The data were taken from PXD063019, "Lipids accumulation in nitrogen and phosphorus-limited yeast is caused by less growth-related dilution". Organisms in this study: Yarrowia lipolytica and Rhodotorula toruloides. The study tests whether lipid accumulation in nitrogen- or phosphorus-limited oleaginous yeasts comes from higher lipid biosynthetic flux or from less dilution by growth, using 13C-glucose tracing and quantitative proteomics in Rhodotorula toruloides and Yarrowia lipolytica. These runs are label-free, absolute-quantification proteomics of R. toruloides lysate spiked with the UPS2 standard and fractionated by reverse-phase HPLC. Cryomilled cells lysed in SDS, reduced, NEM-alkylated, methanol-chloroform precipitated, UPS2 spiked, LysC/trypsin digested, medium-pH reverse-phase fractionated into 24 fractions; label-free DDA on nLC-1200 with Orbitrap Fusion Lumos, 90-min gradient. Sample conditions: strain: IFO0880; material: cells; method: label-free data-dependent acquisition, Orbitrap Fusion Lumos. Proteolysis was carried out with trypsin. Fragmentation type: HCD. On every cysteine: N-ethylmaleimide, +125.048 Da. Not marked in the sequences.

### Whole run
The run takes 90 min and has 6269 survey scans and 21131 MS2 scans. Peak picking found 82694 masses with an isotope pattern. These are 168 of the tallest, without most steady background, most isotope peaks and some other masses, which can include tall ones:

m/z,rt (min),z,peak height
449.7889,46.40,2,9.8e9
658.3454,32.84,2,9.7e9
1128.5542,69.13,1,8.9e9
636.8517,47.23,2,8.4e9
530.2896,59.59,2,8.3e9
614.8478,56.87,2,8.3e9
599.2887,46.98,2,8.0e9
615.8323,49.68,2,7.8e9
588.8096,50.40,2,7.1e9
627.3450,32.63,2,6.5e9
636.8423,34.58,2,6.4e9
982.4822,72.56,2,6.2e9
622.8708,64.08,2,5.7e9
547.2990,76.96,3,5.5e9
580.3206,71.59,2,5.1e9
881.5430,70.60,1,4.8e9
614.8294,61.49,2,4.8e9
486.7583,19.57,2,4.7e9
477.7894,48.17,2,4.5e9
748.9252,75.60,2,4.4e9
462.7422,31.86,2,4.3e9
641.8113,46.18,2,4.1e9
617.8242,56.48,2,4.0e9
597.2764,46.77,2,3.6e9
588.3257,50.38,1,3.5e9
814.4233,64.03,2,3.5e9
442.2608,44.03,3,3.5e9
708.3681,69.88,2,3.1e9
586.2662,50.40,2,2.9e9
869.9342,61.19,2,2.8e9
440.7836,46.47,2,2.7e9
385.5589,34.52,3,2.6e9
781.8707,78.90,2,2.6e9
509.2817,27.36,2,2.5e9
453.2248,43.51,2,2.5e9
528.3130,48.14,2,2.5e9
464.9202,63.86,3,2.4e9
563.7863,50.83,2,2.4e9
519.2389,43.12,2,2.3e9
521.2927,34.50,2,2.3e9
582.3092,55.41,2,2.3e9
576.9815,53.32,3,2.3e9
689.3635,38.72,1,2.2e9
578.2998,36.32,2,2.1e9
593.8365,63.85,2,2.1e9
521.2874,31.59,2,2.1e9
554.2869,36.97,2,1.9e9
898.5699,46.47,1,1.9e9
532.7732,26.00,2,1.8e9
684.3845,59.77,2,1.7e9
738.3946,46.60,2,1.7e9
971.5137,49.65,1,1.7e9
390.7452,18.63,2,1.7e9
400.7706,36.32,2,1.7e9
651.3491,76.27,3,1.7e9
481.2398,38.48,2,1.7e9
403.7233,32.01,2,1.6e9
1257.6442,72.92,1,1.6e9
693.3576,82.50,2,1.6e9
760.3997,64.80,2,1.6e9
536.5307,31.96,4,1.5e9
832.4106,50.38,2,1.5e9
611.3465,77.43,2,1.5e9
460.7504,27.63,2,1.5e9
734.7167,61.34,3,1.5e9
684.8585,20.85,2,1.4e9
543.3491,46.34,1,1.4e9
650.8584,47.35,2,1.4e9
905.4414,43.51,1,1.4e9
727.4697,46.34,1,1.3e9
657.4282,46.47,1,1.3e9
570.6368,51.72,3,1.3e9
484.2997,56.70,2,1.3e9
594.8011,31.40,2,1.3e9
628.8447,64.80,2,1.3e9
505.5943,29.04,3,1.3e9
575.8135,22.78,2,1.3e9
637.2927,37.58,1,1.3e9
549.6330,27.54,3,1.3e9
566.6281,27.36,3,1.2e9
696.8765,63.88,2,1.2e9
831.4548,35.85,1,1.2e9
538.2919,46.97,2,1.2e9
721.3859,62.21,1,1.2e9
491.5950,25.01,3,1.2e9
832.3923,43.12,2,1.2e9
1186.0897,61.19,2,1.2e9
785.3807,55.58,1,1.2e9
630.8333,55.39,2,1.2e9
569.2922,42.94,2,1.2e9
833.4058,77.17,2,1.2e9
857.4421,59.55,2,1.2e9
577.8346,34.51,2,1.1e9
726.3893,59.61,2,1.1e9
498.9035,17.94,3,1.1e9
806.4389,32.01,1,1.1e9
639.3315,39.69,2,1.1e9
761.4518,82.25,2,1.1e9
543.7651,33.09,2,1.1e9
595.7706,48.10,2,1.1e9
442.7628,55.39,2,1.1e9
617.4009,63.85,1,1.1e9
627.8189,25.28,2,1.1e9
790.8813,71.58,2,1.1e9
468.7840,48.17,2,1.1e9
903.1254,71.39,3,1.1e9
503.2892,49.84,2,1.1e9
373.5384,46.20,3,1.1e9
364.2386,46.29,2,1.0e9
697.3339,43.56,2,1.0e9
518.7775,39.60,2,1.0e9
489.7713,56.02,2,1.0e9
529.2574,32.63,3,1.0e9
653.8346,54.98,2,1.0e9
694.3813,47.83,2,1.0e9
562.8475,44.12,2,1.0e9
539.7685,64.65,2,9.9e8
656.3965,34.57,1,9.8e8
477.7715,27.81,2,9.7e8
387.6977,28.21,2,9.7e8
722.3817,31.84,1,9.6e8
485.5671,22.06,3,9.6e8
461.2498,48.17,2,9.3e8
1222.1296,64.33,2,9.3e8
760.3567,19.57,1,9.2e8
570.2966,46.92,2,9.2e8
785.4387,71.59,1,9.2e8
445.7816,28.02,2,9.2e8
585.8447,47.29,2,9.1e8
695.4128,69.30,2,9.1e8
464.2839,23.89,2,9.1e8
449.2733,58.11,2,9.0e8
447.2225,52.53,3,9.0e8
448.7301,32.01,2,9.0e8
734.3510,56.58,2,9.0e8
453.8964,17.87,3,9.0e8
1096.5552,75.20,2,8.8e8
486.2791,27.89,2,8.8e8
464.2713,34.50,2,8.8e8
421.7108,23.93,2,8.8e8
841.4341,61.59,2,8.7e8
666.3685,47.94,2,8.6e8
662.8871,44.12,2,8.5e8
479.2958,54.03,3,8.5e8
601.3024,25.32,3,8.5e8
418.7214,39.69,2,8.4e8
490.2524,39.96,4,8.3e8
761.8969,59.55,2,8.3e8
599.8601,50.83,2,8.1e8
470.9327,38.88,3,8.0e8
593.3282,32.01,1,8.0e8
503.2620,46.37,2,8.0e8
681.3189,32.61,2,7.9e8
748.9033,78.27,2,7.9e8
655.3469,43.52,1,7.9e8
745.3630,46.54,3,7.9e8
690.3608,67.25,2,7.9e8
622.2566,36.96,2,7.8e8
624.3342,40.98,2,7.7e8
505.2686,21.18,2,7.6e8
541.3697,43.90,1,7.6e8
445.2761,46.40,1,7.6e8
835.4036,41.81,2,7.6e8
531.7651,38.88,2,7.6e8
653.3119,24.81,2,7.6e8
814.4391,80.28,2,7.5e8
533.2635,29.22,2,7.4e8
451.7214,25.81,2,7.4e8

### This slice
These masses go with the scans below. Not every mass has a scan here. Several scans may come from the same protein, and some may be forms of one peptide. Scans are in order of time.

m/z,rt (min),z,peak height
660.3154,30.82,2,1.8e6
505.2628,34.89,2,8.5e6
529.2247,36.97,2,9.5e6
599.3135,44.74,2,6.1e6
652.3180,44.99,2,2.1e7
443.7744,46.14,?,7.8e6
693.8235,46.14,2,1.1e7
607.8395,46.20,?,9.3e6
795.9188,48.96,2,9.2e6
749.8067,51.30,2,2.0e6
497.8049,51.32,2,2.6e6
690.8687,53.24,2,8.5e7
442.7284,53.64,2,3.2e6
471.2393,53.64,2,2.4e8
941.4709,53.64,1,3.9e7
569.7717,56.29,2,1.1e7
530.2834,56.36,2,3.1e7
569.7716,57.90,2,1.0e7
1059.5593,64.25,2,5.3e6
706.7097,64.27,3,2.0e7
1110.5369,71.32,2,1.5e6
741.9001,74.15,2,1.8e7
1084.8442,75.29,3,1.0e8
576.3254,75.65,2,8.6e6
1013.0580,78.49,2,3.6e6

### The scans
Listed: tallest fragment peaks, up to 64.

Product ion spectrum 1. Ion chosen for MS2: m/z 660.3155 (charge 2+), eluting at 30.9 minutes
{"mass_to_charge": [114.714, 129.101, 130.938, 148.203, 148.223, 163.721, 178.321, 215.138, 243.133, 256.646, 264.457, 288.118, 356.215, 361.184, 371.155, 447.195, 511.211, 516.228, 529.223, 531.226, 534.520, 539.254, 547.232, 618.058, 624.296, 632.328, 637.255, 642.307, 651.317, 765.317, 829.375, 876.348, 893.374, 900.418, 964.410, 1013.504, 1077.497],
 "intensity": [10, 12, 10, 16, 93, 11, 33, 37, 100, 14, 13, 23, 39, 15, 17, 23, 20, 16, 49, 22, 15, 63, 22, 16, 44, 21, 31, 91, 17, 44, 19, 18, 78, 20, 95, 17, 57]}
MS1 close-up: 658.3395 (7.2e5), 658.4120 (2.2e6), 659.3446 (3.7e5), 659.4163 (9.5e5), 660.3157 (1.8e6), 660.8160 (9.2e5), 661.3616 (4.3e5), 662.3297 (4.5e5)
Match: LELAQQM[Oxidation]EADR (confident)
Marked peaks: 243.13 b2; 964.41 y8; 893.37 y7; 539.25 y9^2; 1077.50 y9; 765.32 y6; 356.22 b3; 215.14 a2; 637.26 y5; 447.20 y7^2; 900.42 y8-64; 829.38 y7-64; 876.35 y7-17; 1013.50 y9-64; 651.32 p-18^2; 361.18 y3

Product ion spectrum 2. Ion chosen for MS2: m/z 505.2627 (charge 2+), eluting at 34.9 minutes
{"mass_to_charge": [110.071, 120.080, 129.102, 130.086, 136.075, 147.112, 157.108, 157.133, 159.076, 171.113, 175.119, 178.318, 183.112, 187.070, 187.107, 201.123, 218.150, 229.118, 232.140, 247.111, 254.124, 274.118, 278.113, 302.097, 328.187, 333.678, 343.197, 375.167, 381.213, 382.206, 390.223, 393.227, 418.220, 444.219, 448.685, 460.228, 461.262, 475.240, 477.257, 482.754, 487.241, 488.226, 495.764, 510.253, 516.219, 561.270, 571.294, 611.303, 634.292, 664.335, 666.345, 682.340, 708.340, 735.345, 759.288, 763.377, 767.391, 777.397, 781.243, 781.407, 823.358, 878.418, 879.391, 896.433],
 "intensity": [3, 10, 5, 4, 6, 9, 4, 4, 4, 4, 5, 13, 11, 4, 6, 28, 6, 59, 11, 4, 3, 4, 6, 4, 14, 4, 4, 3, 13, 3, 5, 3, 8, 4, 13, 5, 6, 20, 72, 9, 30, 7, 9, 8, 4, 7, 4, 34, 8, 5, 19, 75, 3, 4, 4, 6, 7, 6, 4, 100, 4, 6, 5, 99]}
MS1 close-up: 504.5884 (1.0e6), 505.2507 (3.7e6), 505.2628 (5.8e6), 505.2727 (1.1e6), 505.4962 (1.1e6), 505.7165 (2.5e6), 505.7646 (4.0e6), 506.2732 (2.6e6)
Match: IDVATEYAK (confident)
Marked peaks: 781.41 y7; 896.43 y8; 682.34 y6; 229.12 b2; 611.30 y5; 201.12 a2; 328.19 b3; 381.21 y3; 147.11 y1; 510.25 y4; 878.42 y8-18; 136.08 Y immonium; 218.15 y2; 129.10 y1-18; 664.34 y6-18; 130.09 y1-17; 171.11 int(VA); 382.21 y7-18^2

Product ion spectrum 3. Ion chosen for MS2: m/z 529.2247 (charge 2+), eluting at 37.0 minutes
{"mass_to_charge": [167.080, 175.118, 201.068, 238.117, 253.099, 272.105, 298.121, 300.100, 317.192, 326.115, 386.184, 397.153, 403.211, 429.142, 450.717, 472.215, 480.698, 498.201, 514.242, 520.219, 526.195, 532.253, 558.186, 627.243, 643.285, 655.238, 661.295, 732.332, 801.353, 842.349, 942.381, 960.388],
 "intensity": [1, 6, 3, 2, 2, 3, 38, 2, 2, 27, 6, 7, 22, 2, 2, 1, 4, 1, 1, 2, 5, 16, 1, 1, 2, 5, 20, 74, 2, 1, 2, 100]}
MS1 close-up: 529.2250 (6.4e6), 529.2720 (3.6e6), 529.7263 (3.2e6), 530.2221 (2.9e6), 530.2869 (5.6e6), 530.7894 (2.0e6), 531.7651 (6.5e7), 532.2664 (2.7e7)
Match: no reliable match

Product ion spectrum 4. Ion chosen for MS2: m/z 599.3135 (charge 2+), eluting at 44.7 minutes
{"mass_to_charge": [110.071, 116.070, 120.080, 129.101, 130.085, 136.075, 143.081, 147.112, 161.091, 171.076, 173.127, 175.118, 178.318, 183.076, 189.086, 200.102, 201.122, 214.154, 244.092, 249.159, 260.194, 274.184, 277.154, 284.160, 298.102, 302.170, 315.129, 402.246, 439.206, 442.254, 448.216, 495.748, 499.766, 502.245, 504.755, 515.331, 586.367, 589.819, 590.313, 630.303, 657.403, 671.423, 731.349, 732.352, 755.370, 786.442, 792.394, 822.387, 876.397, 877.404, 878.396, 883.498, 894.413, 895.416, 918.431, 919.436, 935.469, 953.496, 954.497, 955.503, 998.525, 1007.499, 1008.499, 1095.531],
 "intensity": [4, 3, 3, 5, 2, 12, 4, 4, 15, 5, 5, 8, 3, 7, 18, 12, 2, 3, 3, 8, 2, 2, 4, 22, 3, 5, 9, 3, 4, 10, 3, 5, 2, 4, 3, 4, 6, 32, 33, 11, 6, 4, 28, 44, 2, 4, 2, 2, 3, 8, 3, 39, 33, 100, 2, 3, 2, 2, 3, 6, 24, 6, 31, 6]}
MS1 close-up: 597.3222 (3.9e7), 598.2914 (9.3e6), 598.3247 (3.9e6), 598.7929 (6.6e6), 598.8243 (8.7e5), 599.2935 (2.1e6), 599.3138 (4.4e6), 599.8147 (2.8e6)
Match: AQDPEAALAGVR (confident)
Marked peaks: 883.50 y9; 590.31 p-18^2; 998.53 y10; 200.10 b2; 442.25 y9^2; 315.13 b3; 175.12 y1; 183.08 b2-17; 657.40 y7; 586.37 y6; 786.44 y8; 515.33 y5; 298.10 b3-17; 402.25 y4; 499.77 y10^2; 274.18 y2

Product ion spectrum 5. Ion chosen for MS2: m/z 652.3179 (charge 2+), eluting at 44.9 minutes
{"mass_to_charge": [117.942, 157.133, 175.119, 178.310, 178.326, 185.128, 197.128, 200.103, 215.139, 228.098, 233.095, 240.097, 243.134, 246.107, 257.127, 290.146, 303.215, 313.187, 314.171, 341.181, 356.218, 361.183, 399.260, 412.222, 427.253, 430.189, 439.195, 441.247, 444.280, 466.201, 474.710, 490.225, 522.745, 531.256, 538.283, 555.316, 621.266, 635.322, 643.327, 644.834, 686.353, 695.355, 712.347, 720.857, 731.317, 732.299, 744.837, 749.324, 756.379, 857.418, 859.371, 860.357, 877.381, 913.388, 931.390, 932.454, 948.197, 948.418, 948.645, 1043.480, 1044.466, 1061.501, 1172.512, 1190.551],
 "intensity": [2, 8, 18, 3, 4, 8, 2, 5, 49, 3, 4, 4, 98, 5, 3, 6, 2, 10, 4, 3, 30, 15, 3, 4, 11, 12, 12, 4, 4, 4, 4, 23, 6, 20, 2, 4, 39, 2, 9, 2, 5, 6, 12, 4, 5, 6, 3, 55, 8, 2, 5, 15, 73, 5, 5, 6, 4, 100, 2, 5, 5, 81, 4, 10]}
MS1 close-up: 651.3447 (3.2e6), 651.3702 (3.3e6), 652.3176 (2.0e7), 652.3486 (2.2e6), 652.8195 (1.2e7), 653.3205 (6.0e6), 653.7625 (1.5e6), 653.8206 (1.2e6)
Against scan 1, the neutral mass is about 16.00 Da lighter. Recurring here: scan 1's b2, b3 and y3. Moved by the same mass, divided by the ion's charge: scan 1's y5 to 621.27, y6 to 749.32, y7 to 877.38, y7^2 to 439.20, y8 to 948.42.
Match: LELAQQMEADR (confident)
Marked peaks: 948.42 y8; 243.13 b2; 1061.50 y9; 877.38 y7; 749.32 y6; 215.14 a2; 621.27 y5; 356.22 b3; 490.23 y4; 531.26 y9^2; 175.12 y1; 361.18 y3; 860.36 y7-17; 430.19 y7-18^2; 439.20 y7^2; 427.25 b4; 313.19 int(LAQ); 1190.55 y10; 157.13 int(LA-28); 185.13 int(LA); 732.30 y6-17; 522.75 y9-17^2; 290.15 y2; 200.10 int(AQ); 731.32 y6-18; 859.37 y7-18; 931.39 y8-17; 314.17 int(ELA); 555.32 b5; 466.20 y8-17^2; 474.71 y8^2; 441.25 int(LAQQ); 399.26 a4; 538.28 b5-17

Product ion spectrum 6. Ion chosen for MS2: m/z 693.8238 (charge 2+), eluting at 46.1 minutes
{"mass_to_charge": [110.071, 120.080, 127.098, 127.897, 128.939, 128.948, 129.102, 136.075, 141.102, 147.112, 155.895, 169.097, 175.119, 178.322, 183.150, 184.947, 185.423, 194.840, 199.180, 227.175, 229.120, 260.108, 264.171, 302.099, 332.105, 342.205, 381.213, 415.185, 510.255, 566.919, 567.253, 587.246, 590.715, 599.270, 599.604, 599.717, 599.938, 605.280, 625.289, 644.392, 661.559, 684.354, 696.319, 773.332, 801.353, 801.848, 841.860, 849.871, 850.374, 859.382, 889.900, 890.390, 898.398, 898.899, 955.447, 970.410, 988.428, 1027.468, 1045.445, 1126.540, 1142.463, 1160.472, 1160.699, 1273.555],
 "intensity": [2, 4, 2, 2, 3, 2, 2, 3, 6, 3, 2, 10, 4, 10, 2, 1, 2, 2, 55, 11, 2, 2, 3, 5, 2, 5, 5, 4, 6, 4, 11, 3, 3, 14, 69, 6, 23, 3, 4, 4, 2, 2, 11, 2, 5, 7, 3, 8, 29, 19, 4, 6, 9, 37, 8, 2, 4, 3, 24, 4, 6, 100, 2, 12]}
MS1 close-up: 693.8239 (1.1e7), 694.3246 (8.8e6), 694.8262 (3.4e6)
Match: IIDGEYADESFK (confident)
Marked peaks: 1160.47 y10; 199.18 a2; 1045.45 y9; 859.38 y7; 1273.56 y11; 227.18 b2; 696.32 y6; 510.26 y4; 1142.46 y10-18; 302.10 int(DGE); 381.21 y3; 342.21 b3; 988.43 y8; 415.19 int(IDGE); 120.08 F immonium; 136.08 Y immonium; 147.11 y1; 970.41 y8-18; 129.10 y1-18; 229.12 int(ID)

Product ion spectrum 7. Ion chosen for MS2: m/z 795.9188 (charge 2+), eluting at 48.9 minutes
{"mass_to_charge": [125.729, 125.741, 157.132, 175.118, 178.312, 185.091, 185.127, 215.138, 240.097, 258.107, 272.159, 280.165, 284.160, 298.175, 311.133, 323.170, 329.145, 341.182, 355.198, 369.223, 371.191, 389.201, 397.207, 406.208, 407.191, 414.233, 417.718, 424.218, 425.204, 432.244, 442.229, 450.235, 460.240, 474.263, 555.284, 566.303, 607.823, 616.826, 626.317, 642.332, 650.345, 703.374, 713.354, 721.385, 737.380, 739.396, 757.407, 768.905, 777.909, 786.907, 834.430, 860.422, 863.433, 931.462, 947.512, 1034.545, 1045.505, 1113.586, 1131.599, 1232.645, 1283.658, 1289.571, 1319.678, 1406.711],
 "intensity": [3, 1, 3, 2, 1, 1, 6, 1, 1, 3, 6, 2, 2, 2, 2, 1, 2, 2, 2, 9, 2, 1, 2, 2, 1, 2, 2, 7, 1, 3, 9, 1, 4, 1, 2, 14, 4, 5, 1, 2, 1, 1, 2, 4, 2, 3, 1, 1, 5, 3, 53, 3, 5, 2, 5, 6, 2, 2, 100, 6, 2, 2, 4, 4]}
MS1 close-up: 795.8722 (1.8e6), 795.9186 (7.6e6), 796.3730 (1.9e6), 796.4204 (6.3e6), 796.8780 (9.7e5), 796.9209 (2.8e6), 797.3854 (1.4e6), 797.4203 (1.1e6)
Match: LASSTPSLPSSTSLSR (confident)
Marked peaks: 1131.60 y11; 834.43 y8; 566.30 y11^2; 442.23 b5-18; 1232.65 y12; 185.13 b2; 1034.55 y10; 272.16 b3; 947.51 y9; 616.83 y12^2; 1406.71 y14; 1319.68 y13; 607.82 y12-18^2; 460.24 b5; 432.24 a5; 157.13 a2; 739.40 b8-18; 786.91 p-18^2; 1113.59 y11-18; 341.18 b4-18; 298.18 int(PSL); 175.12 y1; 280.17 int(PSL-18); 737.38 y7; 417.72 y8^2; 389.20 int(STSL); 626.32 b7-18; 474.26 y9^2; 185.09 int(PS); 650.35 y6; 757.41 b8

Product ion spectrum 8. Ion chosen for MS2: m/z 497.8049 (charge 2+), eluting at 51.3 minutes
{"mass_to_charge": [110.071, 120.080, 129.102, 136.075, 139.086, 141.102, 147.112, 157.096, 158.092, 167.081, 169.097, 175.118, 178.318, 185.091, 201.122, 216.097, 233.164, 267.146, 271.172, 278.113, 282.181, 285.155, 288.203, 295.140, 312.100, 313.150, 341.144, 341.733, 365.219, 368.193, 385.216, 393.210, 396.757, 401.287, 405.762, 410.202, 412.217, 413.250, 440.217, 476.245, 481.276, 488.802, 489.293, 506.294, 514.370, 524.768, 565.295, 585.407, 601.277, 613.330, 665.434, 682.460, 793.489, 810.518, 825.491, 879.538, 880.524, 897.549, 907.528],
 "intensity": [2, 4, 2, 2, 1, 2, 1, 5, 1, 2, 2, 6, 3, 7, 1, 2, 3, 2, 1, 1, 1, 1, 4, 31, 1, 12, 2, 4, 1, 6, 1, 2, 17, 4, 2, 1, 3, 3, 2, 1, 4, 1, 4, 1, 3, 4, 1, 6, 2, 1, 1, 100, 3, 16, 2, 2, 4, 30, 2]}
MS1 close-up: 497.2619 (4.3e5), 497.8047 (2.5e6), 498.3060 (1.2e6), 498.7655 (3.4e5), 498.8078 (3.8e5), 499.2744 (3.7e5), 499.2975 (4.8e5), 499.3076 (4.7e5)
Match: PSQPALLLR (confident)
Marked peaks: 682.46 y6; 295.14 b3-18; 897.55 y8; 810.52 y7; 313.15 b3; 185.09 b2; 585.41 y5; 175.12 y1; 157.10 a2; 489.29 p-17^2; 401.29 y3; 341.73 y6^2; 288.20 y2; 880.52 y8-17; 793.49 y7-17; 514.37 y4; 141.10 int(PA-28); 879.54 y8-18; 405.76 y7^2; 167.08 b2-18; 169.10 int(PA); 216.10 int(SQ); 410.20 b4; 282.18 int(PAL); 488.80 p-18^2; 665.43 y6-17; 158.09 y1-17; 285.16 a3

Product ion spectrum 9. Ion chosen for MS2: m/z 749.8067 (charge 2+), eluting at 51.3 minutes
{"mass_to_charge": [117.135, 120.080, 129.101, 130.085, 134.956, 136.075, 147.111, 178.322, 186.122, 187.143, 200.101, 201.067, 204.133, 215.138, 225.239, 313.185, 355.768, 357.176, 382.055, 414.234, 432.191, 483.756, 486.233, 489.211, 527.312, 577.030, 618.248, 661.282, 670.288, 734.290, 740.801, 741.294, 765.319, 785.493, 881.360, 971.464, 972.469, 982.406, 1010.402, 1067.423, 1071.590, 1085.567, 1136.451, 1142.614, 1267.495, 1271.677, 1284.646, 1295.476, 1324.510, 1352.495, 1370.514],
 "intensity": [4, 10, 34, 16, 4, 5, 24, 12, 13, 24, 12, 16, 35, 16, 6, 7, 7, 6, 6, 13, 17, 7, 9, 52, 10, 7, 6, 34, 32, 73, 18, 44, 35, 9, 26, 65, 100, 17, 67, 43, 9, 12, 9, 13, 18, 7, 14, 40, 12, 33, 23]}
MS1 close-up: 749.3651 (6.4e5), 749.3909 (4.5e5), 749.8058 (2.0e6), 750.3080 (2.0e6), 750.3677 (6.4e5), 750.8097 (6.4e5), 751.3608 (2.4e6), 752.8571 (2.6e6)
Match: RYACDFEGCGK (confident)
Marked peaks: 734.29 b5; 1010.40 b7; 489.21 y4; 741.29 p-17^2; 1067.42 b8; 1295.48 b9; 204.13 y2; 765.32 y6; 129.10 y1-18; 1352.50 b10; 881.36 b6; 147.11 y1; 740.80 p-18^2; 432.19 y3; 982.41 a7; 130.09 y1-17; 186.12 y2-18; 1324.51 y10-18; 120.08 F immonium; 618.25 y5; 136.08 Y immonium

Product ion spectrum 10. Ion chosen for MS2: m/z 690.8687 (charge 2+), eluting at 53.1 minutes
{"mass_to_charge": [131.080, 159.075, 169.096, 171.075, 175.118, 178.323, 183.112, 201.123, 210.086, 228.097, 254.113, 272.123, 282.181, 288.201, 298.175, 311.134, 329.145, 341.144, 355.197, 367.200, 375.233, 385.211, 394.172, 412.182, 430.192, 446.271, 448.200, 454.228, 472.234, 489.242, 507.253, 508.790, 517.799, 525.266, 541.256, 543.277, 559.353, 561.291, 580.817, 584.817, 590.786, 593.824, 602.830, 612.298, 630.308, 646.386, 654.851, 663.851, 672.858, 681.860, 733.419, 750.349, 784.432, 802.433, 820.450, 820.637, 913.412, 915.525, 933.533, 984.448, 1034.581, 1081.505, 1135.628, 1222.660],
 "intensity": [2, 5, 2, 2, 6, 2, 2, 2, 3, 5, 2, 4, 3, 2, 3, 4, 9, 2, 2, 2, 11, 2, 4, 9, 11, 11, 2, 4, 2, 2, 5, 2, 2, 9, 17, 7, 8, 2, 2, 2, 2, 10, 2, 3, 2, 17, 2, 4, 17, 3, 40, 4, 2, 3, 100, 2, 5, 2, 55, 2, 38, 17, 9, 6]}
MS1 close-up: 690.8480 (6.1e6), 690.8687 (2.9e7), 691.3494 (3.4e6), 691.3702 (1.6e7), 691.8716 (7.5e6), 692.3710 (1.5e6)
Match: ASSTTLSSSLASIR (confident)
Marked peaks: 820.45 y8; 933.53 y9; 733.42 y7; 1034.58 y10; 646.39 y6; 375.23 y3; 430.19 b5-18; 446.27 y4; 329.15 b4-18; 1135.63 y11; 559.35 y5; 543.28 b6-18; 175.12 y1; 1222.66 y12; 228.10 b3-18; 159.08 b2; 681.86 p-18^2; 802.43 y8-18; 448.20 b5; 508.79 y10-18^2; 131.08 a2; 201.12 int(LS); 630.31 b7-18; 288.20 y2; 602.83 y12-18^2; 915.53 y9-18; 183.11 int(LS-18); 561.29 b6; 517.80 y10^2

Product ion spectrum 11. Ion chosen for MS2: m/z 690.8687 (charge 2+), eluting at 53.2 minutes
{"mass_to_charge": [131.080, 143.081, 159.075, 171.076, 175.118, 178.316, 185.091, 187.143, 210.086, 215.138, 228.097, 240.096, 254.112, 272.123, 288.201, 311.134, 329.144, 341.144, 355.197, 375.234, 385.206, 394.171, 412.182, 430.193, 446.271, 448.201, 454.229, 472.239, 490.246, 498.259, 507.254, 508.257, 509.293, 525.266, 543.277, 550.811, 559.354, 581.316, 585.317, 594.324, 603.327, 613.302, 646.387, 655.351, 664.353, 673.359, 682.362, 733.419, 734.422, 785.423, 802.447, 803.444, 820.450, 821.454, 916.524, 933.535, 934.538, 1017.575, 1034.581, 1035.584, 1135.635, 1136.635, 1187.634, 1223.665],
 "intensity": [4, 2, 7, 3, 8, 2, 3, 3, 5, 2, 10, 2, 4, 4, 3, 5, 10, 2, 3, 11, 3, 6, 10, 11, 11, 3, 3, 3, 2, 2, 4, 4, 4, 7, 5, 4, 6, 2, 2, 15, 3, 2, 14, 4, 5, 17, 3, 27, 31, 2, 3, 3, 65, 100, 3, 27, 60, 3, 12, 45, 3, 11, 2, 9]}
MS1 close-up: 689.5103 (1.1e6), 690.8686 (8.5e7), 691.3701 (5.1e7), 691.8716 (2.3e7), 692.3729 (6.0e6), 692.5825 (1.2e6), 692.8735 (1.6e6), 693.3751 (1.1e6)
The same precursor as scan 10 and at about the same time. Shared peaks include scan 10's y4, y5, y6, y7, y8, y9, y10 and y11.
Match: ASSTTLSSSLASIR (confident)
Marked peaks: 820.45 y8; 933.54 y9; 733.42 y7; 646.39 y6; 1034.58 y10; 375.23 y3; 430.19 b5-18; 446.27 y4; 228.10 b3-18; 329.14 b4-18; 175.12 y1; 159.08 b2; 559.35 y5; 543.28 b6-18; 655.35 y13^2; 131.08 a2; 802.45 y8-18; 448.20 b5; 288.20 y2; 1135.64 y11

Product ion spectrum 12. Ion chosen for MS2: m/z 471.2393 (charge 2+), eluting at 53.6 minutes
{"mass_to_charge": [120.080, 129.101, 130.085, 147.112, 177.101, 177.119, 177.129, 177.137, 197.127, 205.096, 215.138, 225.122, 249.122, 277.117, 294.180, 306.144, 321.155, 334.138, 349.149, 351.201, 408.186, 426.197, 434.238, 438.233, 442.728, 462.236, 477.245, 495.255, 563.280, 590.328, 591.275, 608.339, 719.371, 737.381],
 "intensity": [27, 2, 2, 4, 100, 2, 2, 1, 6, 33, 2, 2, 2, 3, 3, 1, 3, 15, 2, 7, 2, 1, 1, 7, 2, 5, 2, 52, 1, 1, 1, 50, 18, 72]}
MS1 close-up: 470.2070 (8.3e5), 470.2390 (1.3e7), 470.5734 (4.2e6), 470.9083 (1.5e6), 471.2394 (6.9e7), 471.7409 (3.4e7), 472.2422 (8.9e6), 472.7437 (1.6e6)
Match: GFEIGSGFK (confident)
Marked peaks: 177.10 a2; 737.38 y7; 495.26 y5; 608.34 y6; 205.10 b2; 120.08 F immonium; 719.37 y7-18; 334.14 b3; 438.23 y4; 351.20 y3; 462.24 p-18^2; 147.11 y1; 294.18 y2; 277.12 int(FE); 129.10 y1-18; 477.25 y5-18; 249.12 int(FE-28); 442.73 y8^2; 349.15 int(GSGF); 130.09 y1-17; 590.33 y6-18; 591.28 b6; 563.28 a6; 306.14 a3

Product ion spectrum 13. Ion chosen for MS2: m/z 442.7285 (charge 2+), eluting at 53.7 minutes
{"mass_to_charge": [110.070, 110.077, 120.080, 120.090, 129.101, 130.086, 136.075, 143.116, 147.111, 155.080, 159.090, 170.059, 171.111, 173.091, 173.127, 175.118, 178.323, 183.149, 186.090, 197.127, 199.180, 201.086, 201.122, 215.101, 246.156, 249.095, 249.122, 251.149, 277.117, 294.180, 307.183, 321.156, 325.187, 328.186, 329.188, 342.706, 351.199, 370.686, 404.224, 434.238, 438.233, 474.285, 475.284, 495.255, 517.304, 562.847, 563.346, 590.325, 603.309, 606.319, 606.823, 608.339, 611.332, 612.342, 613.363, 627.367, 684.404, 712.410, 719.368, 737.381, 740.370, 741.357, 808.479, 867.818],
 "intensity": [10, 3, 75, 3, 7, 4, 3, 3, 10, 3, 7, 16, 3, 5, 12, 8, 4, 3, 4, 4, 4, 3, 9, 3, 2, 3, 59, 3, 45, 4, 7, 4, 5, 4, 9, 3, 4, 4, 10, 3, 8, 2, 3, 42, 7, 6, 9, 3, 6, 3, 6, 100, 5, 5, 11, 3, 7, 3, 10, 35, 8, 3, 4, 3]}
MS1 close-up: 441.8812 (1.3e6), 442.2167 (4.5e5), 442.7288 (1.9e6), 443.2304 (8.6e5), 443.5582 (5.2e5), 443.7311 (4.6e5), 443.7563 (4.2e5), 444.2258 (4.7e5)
Compared with scan 12, the neutral mass is about 57.02 Da lighter. The two peak together, so the shorter may have broken off the longer in the ion source. The peaks in common include that scan's y1, y2, y3, y4, y5, y6 and y7. Shifted by that mass: scan 12's b3 to 277.12 (b2 here).
Match: FEIGSGFK (confident)
Marked peaks: 608.34 y6; 120.08 F immonium; 249.12 a2; 277.12 b2; 495.26 y5; 737.38 y7; 719.37 y7-18; 147.11 y1; 438.23 y4; 129.10 y1-18; 351.20 y3; 294.18 y2; 130.09 y1-17; 590.33 y6-18; 171.11 int(IG); 143.12 int(IG-28)

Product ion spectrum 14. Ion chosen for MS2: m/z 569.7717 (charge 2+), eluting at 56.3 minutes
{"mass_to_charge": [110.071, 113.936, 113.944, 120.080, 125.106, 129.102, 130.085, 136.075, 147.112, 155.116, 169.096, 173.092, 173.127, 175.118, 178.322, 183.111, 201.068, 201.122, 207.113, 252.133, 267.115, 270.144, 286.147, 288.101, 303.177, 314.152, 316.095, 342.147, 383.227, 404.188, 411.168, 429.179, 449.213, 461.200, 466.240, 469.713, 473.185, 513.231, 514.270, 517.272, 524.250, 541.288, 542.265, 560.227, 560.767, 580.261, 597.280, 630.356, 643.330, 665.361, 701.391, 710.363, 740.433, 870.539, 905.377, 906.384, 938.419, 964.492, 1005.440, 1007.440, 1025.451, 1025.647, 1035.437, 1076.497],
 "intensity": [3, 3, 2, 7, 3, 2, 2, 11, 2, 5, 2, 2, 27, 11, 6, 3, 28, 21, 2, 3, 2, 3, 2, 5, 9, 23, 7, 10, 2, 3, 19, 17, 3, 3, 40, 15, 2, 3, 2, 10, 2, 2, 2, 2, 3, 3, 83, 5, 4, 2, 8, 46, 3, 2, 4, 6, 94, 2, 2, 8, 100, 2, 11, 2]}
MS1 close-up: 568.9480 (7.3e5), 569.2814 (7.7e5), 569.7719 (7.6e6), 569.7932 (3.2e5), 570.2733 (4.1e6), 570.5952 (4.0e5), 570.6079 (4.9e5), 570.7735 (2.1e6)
Match: LSCLMYQR (confident)
Marked peaks: 1025.45 y7; 938.42 y6; 597.28 y4; 710.36 y5; 466.24 y3; 173.13 a2; 314.15 int(CL-28); 201.12 b2; 411.17 b3-18; 429.18 b3; 469.71 y6^2; 136.08 Y immonium; 175.12 y1; 342.15 int(CL); 303.18 y2; 1007.44 y7-18; 316.10 int(SC); 288.10 int(SC-28); 560.77 p-18^2; 513.23 y7^2; 183.11 b2-18; 449.21 y3-17; 461.20 y6-17^2; 473.19 int(CLM); 514.27 a4; 542.27 b4; 524.25 b4-18; 286.15 y2-17

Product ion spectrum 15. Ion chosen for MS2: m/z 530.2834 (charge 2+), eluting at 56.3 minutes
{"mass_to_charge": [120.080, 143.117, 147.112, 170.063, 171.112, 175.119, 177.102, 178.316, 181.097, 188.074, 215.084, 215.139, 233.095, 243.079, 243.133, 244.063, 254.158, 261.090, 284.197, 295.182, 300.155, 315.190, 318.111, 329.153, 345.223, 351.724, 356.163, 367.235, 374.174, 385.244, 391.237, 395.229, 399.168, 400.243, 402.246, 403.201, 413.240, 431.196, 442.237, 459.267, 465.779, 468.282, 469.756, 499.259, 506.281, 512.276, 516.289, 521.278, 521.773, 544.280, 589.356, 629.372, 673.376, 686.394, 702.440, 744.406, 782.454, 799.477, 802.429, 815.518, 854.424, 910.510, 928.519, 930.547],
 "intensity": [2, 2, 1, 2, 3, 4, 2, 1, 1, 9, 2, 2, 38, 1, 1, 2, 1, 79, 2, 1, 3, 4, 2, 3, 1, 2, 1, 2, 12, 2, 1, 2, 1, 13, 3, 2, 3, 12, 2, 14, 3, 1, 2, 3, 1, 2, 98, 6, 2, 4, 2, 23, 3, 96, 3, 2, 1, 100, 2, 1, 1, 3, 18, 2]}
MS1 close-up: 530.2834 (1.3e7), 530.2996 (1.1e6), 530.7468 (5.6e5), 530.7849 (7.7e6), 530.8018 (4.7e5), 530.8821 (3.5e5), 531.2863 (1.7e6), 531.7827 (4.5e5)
Match: MELGLGGGGLR (confident)
Marked peaks: 799.48 y9; 516.29 y6; 686.39 y8; 261.09 b2; 233.10 a2; 629.37 y7; 928.52 y10; 459.27 y5; 400.24 y9^2; 431.20 b4; 374.17 b3; 521.28 p-18^2; 315.19 y7^2; 175.12 y1; 544.28 b5; 402.25 y4; 300.16 int(ELG); 499.26 y6-17; 171.11 int(LG); 910.51 y10-18; 413.24 int(ELGL); 521.77 p-17^2; 284.20 int(LGL); 403.20 a4; 215.14 int(EL-28); 442.24 y5-17; 143.12 int(LG-28); 243.08 b2-18; 243.13 int(EL); 356.16 b3-18; 345.22 y3; 782.45 y9-17

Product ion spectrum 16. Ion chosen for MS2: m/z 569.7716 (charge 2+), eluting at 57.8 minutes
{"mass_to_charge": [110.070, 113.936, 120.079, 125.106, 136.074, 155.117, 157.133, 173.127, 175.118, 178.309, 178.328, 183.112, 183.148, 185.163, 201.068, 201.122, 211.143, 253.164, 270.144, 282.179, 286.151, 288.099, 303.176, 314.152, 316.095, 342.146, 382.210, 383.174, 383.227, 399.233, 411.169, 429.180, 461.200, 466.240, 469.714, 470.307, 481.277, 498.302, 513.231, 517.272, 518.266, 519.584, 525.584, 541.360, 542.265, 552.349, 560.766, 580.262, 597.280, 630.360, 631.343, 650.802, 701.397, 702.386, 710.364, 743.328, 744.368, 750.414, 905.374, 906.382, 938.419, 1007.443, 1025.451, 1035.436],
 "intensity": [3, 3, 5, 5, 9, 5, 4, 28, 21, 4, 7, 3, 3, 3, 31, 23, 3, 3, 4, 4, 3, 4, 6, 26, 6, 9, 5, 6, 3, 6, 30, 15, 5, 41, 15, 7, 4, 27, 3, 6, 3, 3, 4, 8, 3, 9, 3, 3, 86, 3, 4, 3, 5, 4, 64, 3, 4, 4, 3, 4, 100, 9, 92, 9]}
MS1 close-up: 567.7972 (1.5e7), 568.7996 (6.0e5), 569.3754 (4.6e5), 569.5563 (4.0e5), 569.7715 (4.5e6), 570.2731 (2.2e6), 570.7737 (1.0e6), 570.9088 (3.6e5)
Same precursor as scan 14. Shared peaks include that scan's y2, y3, y4, y5, y6, y6^2, y7 and y7^2.
Match: LSCLMYQR (confident)
Marked peaks: 938.42 y6; 1025.45 y7; 597.28 y4; 710.36 y5; 466.24 y3; 411.17 b3-18; 173.13 a2; 314.15 int(CL-28); 201.12 b2; 175.12 y1; 469.71 y6^2; 429.18 b3; 136.07 Y immonium; 1007.44 y7-18; 342.15 int(CL); 303.18 y2; 316.10 int(SC); 461.20 y6-17^2; 288.10 int(SC-28); 542.27 b4; 513.23 y7^2; 183.11 b2-18; 286.15 y2-17; 560.77 p-18^2

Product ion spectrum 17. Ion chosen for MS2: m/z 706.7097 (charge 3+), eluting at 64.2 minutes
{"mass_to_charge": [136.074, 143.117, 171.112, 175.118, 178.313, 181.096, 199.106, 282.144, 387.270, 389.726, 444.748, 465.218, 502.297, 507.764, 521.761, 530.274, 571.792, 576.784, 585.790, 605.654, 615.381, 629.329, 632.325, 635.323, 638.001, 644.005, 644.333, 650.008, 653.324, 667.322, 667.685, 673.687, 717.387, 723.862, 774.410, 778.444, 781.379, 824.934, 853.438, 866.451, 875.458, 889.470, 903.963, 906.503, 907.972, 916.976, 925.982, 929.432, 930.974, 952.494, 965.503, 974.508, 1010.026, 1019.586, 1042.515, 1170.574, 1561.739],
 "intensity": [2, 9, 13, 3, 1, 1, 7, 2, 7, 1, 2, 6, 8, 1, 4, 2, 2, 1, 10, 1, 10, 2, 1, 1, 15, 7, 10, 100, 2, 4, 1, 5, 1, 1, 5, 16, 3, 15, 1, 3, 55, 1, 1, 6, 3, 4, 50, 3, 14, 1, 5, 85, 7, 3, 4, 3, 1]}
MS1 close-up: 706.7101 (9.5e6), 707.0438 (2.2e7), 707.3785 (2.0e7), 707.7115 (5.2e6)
Match: VAPTTTNREELQYLDLVR (confident)
Marked peaks: 650.01 y16^3; 974.51 y16^2; 875.46 y14^2; 925.98 y15^2; 778.44 y6; 824.93 y13^2; 171.11 b2; 615.38 y5; 143.12 a2; 502.30 y4; 1010.03 y17^2; 387.27 y3; 199.11 int(PT); 906.50 y7; 774.41 y12^2; 965.50 y16-18^2; 673.69 y17^3; 916.98 y15-18^2; 866.45 y14-18^2; 175.12 y1; 1019.59 y8; 136.07 Y immonium; 444.75 y7-18^2; 181.10 int(PT-18); 717.39 y11^2; 889.47 y7-17; 389.73 y6^2

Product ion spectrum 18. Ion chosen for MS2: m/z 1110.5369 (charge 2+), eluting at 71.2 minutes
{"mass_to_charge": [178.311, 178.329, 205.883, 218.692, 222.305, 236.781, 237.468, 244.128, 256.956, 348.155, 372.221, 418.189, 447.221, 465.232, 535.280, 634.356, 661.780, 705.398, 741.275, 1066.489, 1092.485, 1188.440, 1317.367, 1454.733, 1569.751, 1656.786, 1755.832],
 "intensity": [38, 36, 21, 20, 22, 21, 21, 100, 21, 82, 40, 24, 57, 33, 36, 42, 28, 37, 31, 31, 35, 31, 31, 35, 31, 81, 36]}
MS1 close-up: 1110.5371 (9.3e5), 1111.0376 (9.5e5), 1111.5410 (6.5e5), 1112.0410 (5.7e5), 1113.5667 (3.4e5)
Match: YTTVVSDTGDFESIAVYKPQ (fairly confident)
Marked peaks: 244.13 y2; 348.16 b3-18; 1656.79 y15; 447.22 b4-18; 634.36 y5; 372.22 y3; 705.40 y6; 535.28 y4; 1755.83 y16; 1454.73 y13; 465.23 b4; 1569.75 y14

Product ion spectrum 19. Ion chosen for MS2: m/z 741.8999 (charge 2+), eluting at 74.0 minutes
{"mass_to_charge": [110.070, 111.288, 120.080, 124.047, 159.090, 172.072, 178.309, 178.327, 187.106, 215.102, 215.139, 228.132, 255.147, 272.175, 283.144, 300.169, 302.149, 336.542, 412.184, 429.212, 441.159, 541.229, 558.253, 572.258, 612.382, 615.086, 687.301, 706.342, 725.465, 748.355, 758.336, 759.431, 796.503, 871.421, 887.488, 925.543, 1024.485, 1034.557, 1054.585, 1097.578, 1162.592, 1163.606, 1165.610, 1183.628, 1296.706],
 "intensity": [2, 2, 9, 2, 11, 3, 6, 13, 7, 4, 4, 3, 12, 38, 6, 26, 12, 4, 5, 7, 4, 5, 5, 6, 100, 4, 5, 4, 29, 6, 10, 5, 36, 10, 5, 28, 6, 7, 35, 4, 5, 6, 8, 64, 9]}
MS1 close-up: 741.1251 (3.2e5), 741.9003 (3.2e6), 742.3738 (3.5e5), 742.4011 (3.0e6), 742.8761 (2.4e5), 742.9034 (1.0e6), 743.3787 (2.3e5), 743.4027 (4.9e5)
Match: WLEEEAIPAGLVR (confident)
Marked peaks: 612.38 y6; 1183.63 y11; 272.18 a2; 796.50 y8; 1054.59 y10; 725.47 y7; 925.54 y9; 300.17 b2; 159.09 W immonium; 758.34 b6; 871.42 b7; 1296.71 y12; 1165.61 y11-18; 429.21 b3; 687.30 b5; 558.25 b4

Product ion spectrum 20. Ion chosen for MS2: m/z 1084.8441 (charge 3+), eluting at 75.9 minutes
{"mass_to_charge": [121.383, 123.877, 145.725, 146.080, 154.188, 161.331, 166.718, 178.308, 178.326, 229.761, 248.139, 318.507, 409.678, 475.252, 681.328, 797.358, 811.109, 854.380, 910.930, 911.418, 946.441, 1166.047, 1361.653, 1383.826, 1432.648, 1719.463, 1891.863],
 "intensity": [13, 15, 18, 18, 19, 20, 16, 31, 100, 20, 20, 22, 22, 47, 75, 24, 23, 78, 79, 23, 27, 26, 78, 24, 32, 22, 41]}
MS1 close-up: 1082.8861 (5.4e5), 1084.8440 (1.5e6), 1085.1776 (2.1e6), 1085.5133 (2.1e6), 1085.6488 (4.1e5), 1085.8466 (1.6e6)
Match: no confident match

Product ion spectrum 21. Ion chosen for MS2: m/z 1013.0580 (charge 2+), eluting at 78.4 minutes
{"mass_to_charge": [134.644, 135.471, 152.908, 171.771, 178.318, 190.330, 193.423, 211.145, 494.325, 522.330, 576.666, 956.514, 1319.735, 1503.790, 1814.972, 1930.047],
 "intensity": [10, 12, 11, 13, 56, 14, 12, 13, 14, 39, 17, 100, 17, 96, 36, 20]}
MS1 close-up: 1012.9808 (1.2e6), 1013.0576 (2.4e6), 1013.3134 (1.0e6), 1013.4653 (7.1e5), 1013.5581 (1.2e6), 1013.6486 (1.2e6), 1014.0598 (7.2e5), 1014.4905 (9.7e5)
Match: LPPTLPSAQAVQSAALAYAR (tentative)
Marked peaks: 956.51 y19^2; 1503.79 y15; 522.33 b5; 1814.97 y18; 211.15 b2

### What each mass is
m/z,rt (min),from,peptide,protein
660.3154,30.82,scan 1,LELAQQM[Oxidation]EADR,Derlin (A0A0K3C4I1)
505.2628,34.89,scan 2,IDVATEYAK,Transaldolase (A0A0K3CNM1)
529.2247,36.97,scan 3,not assigned,-
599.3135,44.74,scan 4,AQDPEAALAGVR,Derlin (A0A0K3C4I1)
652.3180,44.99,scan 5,LELAQQMEADR,Derlin (A0A0K3C4I1)
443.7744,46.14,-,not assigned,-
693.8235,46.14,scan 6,IIDGEYADESFK,BY PROTMAP: gi|472583522|gb|EMS21155.1| TGF beta receptor associated protein [Rhodosporidium toruloides NP11] gi|647396884|emb|CDR39543.1| RHTO0S04e06238g1_1 [Rhodosporidium toruloides] (A0A0K3C490)
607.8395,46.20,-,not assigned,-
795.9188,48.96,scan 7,LASSTPSLPSSTSLSR,Serine/arginine repetitive matrix protein 2 (A0A0K3CH58)
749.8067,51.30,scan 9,RYACDFEGCGK,Transaldolase (A0A0K3CNM1)
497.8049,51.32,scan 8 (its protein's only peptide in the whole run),PSQPALLLR,Mmc1 C-terminal domain-containing protein (A0A0K3CCG0) (rests on one peptide)
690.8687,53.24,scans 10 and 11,ASSTTLSSSLASIR,Serine/arginine repetitive matrix protein 2 (A0A0K3CH58)
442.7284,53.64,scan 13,FEIGSGFK,Chorismate synthase (A0A0K3CD71)
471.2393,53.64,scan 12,GFEIGSGFK,Chorismate synthase (A0A0K3CD71)
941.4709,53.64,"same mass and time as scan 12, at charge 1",GFEIGSGFK,Chorismate synthase (A0A0K3CD71)
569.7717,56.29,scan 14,LSCLMYQR,thymidylate synthase (A0A0K3CQB4)
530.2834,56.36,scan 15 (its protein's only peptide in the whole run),MELGLGGGGLR,Proteophosphoglycan 5 (A0A0K3CMB9) (rests on one peptide)
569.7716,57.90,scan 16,LSCLMYQR,thymidylate synthase (A0A0K3CQB4)
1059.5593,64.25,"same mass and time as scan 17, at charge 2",VAPTTTNREELQYLDLVR,thymidylate synthase (A0A0K3CQB4)
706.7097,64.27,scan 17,VAPTTTNREELQYLDLVR,thymidylate synthase (A0A0K3CQB4)
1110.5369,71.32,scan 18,YTTVVSDTGDFESIAVYKPQ,Transaldolase (A0A0K3CNM1)
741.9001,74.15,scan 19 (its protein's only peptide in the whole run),WLEEEAIPAGLVR,cystathionine gamma-lyase (A0A2T0A2E2) (rests on one peptide)
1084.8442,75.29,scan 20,not assigned,-
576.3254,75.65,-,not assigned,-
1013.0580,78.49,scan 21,LPPTLPSAQAVQSAALAYAR (uncertain),"Serine/arginine repetitive matrix protein 2 (A0A0K3CH58), if the peptide is right"

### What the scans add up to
- Scans 1, 4 and 5: 2 peptides of Derlin (FGENESH: predicted gene_1.390, A0A0K3C4I1). These scans cover residues 236-246 and 254-265 of its 265 residues.
- Scans 2, 9 and 18: 3 peptides of Transaldolase (FGENESH: predicted gene_12.96, A0A0K3CNM1). These scans cover residues 61-71, 1033-1052 and 1074-1082 of its 1345 residues.
- Scans 7, 10 and 11: 2 peptides of Serine/arginine repetitive matrix protein 2 (FGENESH: predicted gene_7.178, A0A0K3CH58). These scans cover residues 500-515 and 544-557 of its 626 residues. Scan 21 may belong here too.
- Scans 12 and 13: 2 peptides of Chorismate synthase (FGENESH: predicted gene_5.249, A0A0K3CD71). These scans cover residues 258-266 of its 410 residues.
- Scans 14, 16 and 17: 2 peptides of thymidylate synthase (FGENESH: predicted gene_14.81, A0A0K3CQB4). These scans cover residues 3-20 and 213-220 of its 324 residues.